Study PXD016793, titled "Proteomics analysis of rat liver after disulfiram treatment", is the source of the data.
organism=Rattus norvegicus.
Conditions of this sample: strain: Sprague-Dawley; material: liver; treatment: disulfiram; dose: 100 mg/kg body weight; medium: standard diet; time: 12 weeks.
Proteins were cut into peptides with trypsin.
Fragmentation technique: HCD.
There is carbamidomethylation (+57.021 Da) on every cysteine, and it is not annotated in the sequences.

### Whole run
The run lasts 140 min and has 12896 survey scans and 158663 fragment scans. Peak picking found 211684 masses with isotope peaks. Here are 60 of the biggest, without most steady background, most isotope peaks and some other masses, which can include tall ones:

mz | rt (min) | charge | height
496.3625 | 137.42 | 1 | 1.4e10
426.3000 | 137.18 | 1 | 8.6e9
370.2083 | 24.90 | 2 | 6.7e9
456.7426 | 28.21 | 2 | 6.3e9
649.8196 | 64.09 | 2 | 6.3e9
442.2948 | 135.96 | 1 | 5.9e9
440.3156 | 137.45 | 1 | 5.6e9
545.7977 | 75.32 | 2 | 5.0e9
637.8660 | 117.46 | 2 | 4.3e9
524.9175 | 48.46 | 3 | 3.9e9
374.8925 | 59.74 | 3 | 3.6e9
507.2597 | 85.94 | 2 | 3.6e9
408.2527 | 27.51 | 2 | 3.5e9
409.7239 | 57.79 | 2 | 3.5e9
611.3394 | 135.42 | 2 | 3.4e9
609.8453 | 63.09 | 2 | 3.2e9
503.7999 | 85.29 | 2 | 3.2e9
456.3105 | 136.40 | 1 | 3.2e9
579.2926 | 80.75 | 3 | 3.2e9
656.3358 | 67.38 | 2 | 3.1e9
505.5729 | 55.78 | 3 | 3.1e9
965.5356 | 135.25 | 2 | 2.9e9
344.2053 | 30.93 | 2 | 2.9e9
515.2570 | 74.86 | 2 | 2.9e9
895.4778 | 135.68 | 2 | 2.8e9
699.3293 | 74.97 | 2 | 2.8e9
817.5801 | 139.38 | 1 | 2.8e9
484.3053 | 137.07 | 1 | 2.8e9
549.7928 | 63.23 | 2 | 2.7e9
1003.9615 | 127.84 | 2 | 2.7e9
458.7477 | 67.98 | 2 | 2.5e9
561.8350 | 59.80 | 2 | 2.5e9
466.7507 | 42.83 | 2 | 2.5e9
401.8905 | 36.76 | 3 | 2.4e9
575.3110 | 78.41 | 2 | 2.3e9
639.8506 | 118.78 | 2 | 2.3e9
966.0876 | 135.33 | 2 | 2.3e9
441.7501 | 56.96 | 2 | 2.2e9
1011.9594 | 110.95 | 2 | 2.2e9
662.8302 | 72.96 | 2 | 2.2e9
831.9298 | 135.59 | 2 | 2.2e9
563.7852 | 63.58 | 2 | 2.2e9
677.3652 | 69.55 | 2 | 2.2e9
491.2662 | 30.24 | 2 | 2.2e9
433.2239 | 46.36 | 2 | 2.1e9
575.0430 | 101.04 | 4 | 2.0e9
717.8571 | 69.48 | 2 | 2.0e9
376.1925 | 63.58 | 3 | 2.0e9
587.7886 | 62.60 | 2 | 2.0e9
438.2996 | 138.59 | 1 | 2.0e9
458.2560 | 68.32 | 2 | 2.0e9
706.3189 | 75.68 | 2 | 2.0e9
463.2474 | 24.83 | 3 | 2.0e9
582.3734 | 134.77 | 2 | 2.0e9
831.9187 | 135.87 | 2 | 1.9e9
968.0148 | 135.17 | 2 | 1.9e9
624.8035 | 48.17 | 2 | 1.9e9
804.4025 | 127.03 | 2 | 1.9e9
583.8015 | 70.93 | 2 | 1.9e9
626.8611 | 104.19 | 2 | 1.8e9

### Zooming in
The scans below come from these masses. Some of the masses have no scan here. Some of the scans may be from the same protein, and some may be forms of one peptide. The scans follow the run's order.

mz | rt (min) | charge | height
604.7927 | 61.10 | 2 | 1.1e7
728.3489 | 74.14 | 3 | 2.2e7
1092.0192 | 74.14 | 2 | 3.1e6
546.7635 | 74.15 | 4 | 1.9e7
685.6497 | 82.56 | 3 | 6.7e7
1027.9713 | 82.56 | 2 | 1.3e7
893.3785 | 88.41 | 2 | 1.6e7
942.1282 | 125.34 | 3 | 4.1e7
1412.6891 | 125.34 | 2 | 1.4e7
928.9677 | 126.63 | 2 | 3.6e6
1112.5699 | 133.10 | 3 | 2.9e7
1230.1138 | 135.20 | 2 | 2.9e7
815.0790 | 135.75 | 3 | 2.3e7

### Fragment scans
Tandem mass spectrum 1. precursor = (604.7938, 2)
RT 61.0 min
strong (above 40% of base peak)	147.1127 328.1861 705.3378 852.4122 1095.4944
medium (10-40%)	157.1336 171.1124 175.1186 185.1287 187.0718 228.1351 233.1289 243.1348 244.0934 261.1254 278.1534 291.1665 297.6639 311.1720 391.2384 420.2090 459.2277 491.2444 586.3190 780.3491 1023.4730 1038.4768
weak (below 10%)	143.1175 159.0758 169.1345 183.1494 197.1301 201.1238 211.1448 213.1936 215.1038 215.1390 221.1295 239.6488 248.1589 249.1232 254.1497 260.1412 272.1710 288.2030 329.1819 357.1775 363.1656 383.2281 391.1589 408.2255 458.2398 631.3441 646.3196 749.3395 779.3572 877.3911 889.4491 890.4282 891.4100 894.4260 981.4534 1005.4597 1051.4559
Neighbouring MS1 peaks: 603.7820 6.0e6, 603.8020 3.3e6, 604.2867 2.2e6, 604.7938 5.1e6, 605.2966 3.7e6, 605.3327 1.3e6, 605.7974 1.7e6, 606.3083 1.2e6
Suggested sequence: IGGEFVDAEGSK - 0.99
Matched peaks: a2 143.1175; y1 147.1127; int GE-CO 159.0758; b2 171.1124; int GE 187.0718; int VD 215.1038; b3 228.1351; int GGE 244.0934; y3 291.1665; a4 329.1819; b4 357.1775; int GGEF 391.1589; y4 420.2090; y5 491.2444; y7 705.3378; y8 852.4122; y9 981.4534; y10 1038.4768; y11 1095.4944

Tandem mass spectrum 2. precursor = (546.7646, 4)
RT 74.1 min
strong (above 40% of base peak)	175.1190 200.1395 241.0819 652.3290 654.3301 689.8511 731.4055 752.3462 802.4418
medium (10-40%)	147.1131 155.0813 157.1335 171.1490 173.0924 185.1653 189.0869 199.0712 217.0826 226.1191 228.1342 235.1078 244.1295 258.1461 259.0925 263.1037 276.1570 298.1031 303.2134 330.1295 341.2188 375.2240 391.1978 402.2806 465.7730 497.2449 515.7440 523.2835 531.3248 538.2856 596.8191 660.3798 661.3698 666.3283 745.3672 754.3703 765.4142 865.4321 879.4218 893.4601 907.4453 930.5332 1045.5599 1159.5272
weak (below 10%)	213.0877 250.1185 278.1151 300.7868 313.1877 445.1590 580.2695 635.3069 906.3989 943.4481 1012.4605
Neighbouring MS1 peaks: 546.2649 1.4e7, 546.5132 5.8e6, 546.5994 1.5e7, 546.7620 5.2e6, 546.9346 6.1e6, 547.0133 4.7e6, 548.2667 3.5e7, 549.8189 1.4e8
Suggested sequence: KLRGEDDESECVINYVEK picked at isotope +1 - 0.99
Matched peaks: y1 147.1131; y2-H2O 258.1461; y2 276.1570; y3 375.2240; b9 2+ 515.7440; y4 538.2856; b10 2+ 580.2695; y5-NH3 635.3069; y5 652.3290; y6 765.4142; b8 943.4481; b9-H2O 1012.4605; b10 1159.5272

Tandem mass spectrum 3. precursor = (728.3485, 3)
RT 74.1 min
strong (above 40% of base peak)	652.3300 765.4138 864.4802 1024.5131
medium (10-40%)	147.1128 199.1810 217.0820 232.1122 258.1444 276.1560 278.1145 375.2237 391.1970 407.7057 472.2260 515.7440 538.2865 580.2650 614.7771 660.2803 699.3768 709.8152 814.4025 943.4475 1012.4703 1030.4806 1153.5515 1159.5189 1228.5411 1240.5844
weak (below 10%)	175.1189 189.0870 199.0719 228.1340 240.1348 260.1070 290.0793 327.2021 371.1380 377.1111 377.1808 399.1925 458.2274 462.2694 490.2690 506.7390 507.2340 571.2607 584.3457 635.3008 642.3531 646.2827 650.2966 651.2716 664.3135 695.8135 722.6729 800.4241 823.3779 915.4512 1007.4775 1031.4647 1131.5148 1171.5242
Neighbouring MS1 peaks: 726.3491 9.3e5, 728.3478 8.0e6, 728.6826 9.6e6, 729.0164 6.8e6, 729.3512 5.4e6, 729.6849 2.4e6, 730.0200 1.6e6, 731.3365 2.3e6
Suggested sequence: KLRGEDDESECVINYVEK - 0.99
Matched peaks: y1 147.1128; int ES-CO 189.0870; int ES-H2O 199.0719; int ES 217.0820; int IN 228.1340; int CV-CO 232.1122; y2-H2O 258.1444; int CV 260.1070; y2 276.1560; int NY 278.1145; int EC 290.0793; int VIN 327.2021; y3 375.2237; int SEC 377.1111; int NYV 377.1808; int INY 391.1970; b7-NH3 2+ 399.1925; b7 2+ 407.7057; b8 2+ 472.2260; int VINY 490.2690; b9-H2O 2+ 506.7390; b9-NH3 2+ 507.2340; b9 2+ 515.7440; y4 538.2865; b10-H2O 2+ 571.2607; b10 2+ 580.2650; b5 584.3457; y5-NH3 635.3008; b11-H2O 2+ 651.2716; y5 652.3300; b11 2+ 660.2803; b6 699.3768; b12 2+ 709.8152; p-NH3 3+ 722.6729; y6 765.4138; b7 814.4025; b14 2+ 823.3779; y7 864.4802; a8 915.4512; b8 943.4475; y8-NH3 1007.4775; b9-H2O 1012.4703; y8 1024.5131; b9 1030.4806; y9 1153.5515; b10 1159.5189; y10 1240.5844

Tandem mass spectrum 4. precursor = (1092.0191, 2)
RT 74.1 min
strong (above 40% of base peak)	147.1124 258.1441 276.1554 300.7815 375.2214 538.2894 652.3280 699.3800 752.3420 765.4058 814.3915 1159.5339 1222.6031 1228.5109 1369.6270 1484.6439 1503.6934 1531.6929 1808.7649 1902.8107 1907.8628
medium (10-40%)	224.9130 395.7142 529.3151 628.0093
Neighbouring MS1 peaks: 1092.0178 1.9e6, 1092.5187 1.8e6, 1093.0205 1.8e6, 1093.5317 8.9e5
Same neutral mass as scan 3, in a different charge state and at about the same time. The peaks in common include scan 3's b7, b10, y1, y2, y3, y4, y5 and y6.
Suggested sequence: KLRGEDDESECVINYVEK - 0.99
Matched peaks: y1 147.1124; y2-H2O 258.1441; y2 276.1554; y3 375.2214; y4 538.2894; y5 652.3280; b6 699.3800; y6 765.4058; b7 814.3915; b10 1159.5339; y11 1369.6270; y12 1484.6439; b13 1531.6929; b16 1907.8628

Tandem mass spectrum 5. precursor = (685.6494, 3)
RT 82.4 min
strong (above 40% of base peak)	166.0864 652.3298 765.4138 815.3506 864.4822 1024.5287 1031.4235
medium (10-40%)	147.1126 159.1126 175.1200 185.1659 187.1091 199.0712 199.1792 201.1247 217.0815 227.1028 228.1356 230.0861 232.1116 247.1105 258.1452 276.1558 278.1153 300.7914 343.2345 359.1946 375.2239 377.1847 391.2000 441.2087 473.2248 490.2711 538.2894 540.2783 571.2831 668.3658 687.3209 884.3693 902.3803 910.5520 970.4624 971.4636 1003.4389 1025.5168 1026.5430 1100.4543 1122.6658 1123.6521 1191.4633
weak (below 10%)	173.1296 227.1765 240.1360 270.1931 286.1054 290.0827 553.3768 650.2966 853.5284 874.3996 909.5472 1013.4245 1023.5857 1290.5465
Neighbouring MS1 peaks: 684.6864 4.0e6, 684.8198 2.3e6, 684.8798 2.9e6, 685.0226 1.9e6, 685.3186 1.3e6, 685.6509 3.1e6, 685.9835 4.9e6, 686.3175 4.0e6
Compared with scan 4, the neutral mass is about 128.10 Da lighter. The peaks in common include that scan's y1, y2, y3, y4, y5 and y6. Moved by the same mass: that scan's b6 to 571.2831 (b5 here), b10 to 1031.4235 (b9 here).
Suggested sequence: LRGEDDESECVINYVEK - 0.99
Matched peaks: y1 147.1126; int ES-H2O 199.0712; int ES 217.0815; int IN 228.1356; y2-H2O 258.1452; b2 270.1931; y2 276.1558; int NY 278.1153; int EC 290.0827; y3 375.2239; int NYV 377.1847; int INY 391.2000; y4 538.2894; b5 571.2831; y5 652.3298; y6 765.4138; b7 815.3506; y7 864.4822; b8-H2O 884.3693; b8 902.3803; a9 1003.4389; b9-H2O 1013.4245; y8 1024.5287; b9 1031.4235; b10 1191.4633; b11 1290.5465

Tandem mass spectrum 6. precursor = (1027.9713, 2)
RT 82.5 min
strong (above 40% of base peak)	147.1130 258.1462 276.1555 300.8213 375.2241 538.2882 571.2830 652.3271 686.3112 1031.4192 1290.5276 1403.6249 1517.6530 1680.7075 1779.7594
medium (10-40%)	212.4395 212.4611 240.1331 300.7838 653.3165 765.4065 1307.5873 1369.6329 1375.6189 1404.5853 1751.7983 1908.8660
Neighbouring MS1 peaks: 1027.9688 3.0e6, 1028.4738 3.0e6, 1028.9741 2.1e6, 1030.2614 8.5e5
Same neutral mass as scan 5, in a different charge state and at about the same time. Recurring here: that scan's b5, b9, b11, y1, y2, y3, y4 and y5.
Suggested sequence: LRGEDDESECVINYVEK - 0.99
Matched peaks: y1 147.1130; y2-H2O 258.1462; y2 276.1555; y3 375.2241; y4 538.2882; b5 571.2830; y5 652.3271; b6 686.3112; b9 1031.4192; b11 1290.5276; y11 1369.6329; b13 1517.6530; b14 1680.7075

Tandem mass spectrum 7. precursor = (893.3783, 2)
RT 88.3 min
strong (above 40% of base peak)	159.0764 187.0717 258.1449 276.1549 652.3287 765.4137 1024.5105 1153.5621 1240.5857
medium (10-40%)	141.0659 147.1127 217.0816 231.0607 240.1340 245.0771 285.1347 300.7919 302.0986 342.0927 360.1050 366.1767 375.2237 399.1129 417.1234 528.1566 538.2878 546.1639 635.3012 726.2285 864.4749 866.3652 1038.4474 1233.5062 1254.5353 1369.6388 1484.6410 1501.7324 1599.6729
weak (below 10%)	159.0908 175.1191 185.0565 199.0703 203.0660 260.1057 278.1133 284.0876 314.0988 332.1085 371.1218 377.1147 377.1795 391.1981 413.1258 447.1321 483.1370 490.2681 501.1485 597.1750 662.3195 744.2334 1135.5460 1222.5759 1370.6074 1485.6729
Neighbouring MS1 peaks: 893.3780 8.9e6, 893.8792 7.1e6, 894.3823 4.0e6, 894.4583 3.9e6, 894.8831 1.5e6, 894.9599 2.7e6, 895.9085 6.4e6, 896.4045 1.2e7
Against scan 5, this peptide measures about 269.18 Da lighter. The peaks in common include scan 5's y1, y2, y3, y4, y5, y6, y7 and y8. Shifted by that mass: that scan's b5 to 302.0986 (b3 here), b7 to 546.1639 (b5 here).
Suggested sequence: GEDDESECVINYVEK - 0.99
Matched peaks: y1 147.1127; a2 159.0764; b2 187.0717; int ES-H2O 199.0703; int DD-CO 203.0660; int ES 217.0816; int DD 231.0607; int ED 245.0771; y2-H2O 258.1449; int CV 260.1057; y2 276.1549; int NY 278.1133; b3-H2O 284.0876; b3 302.0986; int DES-H2O 314.0988; int DES 332.1085; int EDD-H2O 342.0927; int EDD 360.1050; y3 375.2237; int SEC 377.1147; int NYV 377.1795; int INY 391.1981; b4-H2O 399.1129; b4 417.1234; int DDES 447.1321; int VINY 490.2681; b5-H2O 528.1566; y4 538.2878; b5 546.1639; y5-NH3 635.3012; y5 652.3287; b7-H2O 744.2334; y6 765.4137; y7 864.4749; y8 1024.5105; y9-H2O 1135.5460; y9 1153.5621; y10-H2O 1222.5759; y10 1240.5857; y11 1369.6388; y12 1484.6410; y13 1599.6729

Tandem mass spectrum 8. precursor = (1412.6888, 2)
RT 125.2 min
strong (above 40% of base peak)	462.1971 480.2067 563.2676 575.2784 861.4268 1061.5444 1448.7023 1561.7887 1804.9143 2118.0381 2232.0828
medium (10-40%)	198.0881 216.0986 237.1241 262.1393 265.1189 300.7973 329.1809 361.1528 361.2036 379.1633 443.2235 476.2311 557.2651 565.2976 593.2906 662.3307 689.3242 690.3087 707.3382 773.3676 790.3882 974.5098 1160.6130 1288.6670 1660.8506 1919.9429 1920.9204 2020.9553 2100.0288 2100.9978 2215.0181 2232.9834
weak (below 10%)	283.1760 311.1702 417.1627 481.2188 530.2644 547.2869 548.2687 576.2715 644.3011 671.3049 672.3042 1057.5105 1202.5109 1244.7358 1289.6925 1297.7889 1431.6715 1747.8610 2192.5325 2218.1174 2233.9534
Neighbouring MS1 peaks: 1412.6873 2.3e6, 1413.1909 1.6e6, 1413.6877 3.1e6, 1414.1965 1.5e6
Suggested sequence: TYNTINPTDGSVICQVSLAQVSDVDK - 0.99
Matched peaks: int NT-H2O 198.0881; int NT 216.0986; a2 237.1241; y2 262.1393; b2 265.1189; int NTI-H2O 311.1702; int NTI 329.1809; b3-H2O 361.1528; y3 361.2036; b3 379.1633; int SDVD 417.1627; int NTIN 443.2235; b4-H2O 462.1971; y4 476.2311; b4 480.2067; y5 563.2676; a5 565.2976; b5-H2O 575.2784; b5-NH3 576.2715; b5 593.2906; y6 662.3307; b6-H2O 689.3242; b6-NH3 690.3087; b6 707.3382; y7-NH3 773.3676; y7 790.3882; y8 861.4268; y9 974.5098; y10 1061.5444; y11 1160.6130; y12 1288.6670; y13-NH3 1431.6715; y13 1448.7023; y14 1561.7887; y15 1660.8506; y16 1747.8610; y17 1804.9143; y18 1919.9429; y19 2020.9553; y20-H2O 2100.0288; y20-NH3 2100.9978; y20 2118.0381; y21-NH3 2215.0181; y21 2232.0828

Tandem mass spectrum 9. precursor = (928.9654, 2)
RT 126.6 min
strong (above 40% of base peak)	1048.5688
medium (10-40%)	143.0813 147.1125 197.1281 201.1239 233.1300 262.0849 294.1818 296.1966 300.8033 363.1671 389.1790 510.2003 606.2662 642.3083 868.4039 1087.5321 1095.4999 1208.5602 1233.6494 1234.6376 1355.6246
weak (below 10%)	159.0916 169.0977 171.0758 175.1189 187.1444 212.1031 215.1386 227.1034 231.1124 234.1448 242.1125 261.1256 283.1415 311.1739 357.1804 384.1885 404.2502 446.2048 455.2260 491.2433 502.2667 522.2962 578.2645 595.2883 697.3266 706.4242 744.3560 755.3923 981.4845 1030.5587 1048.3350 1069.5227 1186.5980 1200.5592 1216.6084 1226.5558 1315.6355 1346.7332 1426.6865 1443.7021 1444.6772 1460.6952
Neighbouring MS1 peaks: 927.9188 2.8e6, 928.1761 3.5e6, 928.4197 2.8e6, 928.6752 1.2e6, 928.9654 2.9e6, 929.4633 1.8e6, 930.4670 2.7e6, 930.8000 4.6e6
Compared with scan 1, the neutral mass is about 648.34 Da heavier. The peaks in common include scan 1's y1, y5 and y11.
Suggested sequence: PYQLFIGGEFVDAEGSK - 0.90
Matched peaks: y1 147.1125; a2 233.1300; y2 234.1448; b2 261.1256; b3 389.1790; y5 491.2433; b4 502.2667; y6 606.2662; y11 1095.4999; y12 1208.5602; b11-H2O 1233.6494; b11-NH3 1234.6376; y13 1355.6246

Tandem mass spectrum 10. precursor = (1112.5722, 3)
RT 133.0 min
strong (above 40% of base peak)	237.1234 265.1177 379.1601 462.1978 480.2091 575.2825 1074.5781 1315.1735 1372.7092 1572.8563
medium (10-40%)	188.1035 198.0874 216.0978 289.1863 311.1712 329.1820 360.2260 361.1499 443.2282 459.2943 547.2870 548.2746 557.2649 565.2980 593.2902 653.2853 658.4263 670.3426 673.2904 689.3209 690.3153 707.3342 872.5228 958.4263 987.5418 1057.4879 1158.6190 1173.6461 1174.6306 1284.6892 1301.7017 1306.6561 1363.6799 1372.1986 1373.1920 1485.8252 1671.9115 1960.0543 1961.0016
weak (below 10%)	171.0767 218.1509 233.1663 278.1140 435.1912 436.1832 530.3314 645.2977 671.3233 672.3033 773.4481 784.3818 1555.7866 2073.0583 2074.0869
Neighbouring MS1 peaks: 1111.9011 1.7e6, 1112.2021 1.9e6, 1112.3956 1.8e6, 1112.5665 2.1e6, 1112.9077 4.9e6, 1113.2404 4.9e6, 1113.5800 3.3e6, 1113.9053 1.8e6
Compared with scan 8, the neutral mass is about 511.33 Da heavier. Shared peaks include that scan's b2, b3, b4, b5 and b6. Shifted by that mass: scan 8's y3 to 872.5228 (y9 here), y4 to 987.5418 (y10 here), y5 to 1074.5781 (y11 here), y6 to 1173.6461 (y12 here), y7 to 1301.7017 (y13 here).
Suggested sequence: TYNTINPTDGSVICQVSLAQVSDVDKAVAAAK - 0.90
Matched peaks: int NT-CO 188.1035; int NT-H2O 198.0874; int NT 216.0978; y2 218.1509; a2 237.1234; b2 265.1177; int YN 278.1140; y3 289.1863; int NTI-H2O 311.1712; int NTI 329.1820; y4 360.2260; b3-H2O 361.1499; b3 379.1601; y5 459.2943; b4-H2O 462.1978; b4 480.2091; y6 530.3314; a5 565.2980; b5-H2O 575.2825; b5 593.2902; y7 658.4263; b6-H2O 689.3209; b6-NH3 690.3153; b6 707.3342; y8 773.4481; y9 872.5228; y10 987.5418; y11 1074.5781; y23 2+ 1158.6190; y12 1173.6461; y13-NH3 1284.6892; y13 1301.7017; y26-NH3 2+ 1306.6561; y26 2+ 1315.1735; y27-NH3 2+ 1363.6799; y27 2+ 1372.1986; y27 2+ iso1 1372.7092; y15 1485.8252; y16 1572.8563; y17 1671.9115

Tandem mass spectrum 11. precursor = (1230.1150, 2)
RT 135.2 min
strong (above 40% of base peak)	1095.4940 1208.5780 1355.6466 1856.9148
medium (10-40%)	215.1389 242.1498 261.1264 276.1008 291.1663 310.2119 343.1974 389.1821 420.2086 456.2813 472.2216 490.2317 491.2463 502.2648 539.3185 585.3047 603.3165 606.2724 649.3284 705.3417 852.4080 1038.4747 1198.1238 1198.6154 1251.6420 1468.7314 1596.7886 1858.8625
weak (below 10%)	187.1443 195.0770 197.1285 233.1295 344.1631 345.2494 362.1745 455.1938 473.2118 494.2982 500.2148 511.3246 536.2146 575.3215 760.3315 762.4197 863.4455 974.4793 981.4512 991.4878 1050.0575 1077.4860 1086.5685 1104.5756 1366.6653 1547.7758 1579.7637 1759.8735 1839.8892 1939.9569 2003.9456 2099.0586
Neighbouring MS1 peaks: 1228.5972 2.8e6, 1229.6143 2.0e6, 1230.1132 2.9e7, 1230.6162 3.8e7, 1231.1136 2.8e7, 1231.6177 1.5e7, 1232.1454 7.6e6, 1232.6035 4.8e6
Relative to scan 9, the neutral mass is about 602.30 Da heavier. The peaks in common include scan 9's y5, y6, y11, y12 and y13. Moved by the same mass: scan 9's b3 to 991.4878 (b8 here), b4 to 1104.5756 (b9 here).
Suggested sequence: LTLQM(ox)PYQLFIGGEFVDAEGSK - 0.99
Matched peaks: a2 187.1443; b2-H2O 197.1285; b2 215.1389; int LQ 242.1498; int QM(ox) 276.1008; y3 291.1663; b3-H2O 310.2119; int TLQ 343.1974; int LQM(ox) 389.1821; y4 420.2086; b4 456.2813; int TLQM(ox) 490.2317; y5 491.2463; int PYQL 502.2648; int QM(ox)PY 536.2146; b5-CH4SO 539.3185; a5 575.3215; b5-H2O 585.3047; b5 603.3165; y6 606.2724; y7 705.3417; int PYQLFI 762.4197; y8 852.4080; y9 981.4512; b8 991.4878; y10 1038.4747; y11-H2O 1077.4860; b9-H2O 1086.5685; y11 1095.4940; b9 1104.5756; y12 1208.5780; b10 1251.6420; y13 1355.6466; y14 1468.7314; y15-NH3 1579.7637; y15 1596.7886; y17-NH3 1839.8892; y17 1856.9148; y18 2003.9456

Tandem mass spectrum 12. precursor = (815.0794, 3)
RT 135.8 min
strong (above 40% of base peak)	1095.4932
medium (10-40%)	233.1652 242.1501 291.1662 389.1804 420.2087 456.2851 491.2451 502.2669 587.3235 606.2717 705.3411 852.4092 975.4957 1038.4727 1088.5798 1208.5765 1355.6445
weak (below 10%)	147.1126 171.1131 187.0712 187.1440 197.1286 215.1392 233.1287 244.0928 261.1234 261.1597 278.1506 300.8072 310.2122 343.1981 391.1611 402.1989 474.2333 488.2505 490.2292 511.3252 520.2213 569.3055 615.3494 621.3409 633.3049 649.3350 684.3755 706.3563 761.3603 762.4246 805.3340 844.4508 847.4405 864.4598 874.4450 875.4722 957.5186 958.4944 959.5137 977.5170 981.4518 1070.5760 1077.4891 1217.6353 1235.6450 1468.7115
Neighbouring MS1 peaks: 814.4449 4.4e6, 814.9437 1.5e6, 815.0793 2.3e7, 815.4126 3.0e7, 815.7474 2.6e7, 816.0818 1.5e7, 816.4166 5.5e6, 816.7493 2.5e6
Relative to scan 11, the neutral mass is about 16.00 Da lighter. Recurring here: that scan's y6, y7, y8, y9, y10, y11, y12 and y13. Shifted by that mass: that scan's b5 to 587.3235, b8 to 975.4957, b9 to 1088.5798, b10 to 1235.6450.
Suggested sequence: LTLQMPYQLFIGGEFVDAEGSK - 0.99
Matched peaks: y1 147.1126; int IG 171.1131; int GE 187.0712; a2 187.1440; b2-H2O 197.1286; b2 215.1392; int PY-CO 233.1287; int LF-CO 233.1652; int LQ 242.1501; int GGE 244.0928; int PY 261.1234; int LF 261.1597; y3 291.1662; b3-H2O 310.2122; int TLQ 343.1981; int PYQ 389.1804; int GGEF 391.1611; y4-H2O 402.1989; y4 420.2087; b4 456.2851; y5 491.2451; int PYQL 502.2669; int QMPY 520.2213; b5-H2O 569.3055; b5 587.3235; y6 606.2717; int PYQLF 649.3350; b6 684.3755; y7 705.3411; b7 847.4405; y8 852.4092; b8 975.4957; y9 981.4518; y10 1038.4727; b9-H2O 1070.5760; y11-H2O 1077.4891; b9 1088.5798; y11 1095.4932; y12 1208.5765; b10-H2O 1217.6353; b10 1235.6450; y13 1355.6445

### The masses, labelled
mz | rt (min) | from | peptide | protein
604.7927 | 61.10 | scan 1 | IGGEFVDAEGSK | Aldh1l1
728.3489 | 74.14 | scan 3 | KLRGEDDESECVINYVEK | Aldh1l1
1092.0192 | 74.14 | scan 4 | KLRGEDDESECVINYVEK | Aldh1l1
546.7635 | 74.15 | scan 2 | KLRGEDDESECVINYVEK picked at isotope +1 | Aldh1l1
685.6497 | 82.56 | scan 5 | LRGEDDESECVINYVEK | Aldh1l1
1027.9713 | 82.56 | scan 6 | LRGEDDESECVINYVEK | Aldh1l1
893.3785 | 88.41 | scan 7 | GEDDESECVINYVEK | Aldh1l1
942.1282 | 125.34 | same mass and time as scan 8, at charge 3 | TYNTINPTDGSVICQVSLAQVSDVDK | Aldh1l1
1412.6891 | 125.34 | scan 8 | TYNTINPTDGSVICQVSLAQVSDVDK | Aldh1l1
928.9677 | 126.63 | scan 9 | PYQLFIGGEFVDAEGSK | Aldh1l1
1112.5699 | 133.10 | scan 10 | TYNTINPTDGSVICQVSLAQVSDVDKAVAAAK | Aldh1l1
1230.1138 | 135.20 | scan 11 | LTLQM(ox)PYQLFIGGEFVDAEGSK | Aldh1l1
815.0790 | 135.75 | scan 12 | LTLQMPYQLFIGGEFVDAEGSK | Aldh1l1

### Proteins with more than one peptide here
- Scans 1, 2, 3, 4, 5, 6, 7, 8, 9, 10, 11 and 12: 8 peptides of Cytosolic 10-formyltetrahydrofolate dehydrogenase (Aldh1l1, P28037). These scans cover residues 394-411 and 416-469 of its 902 residues.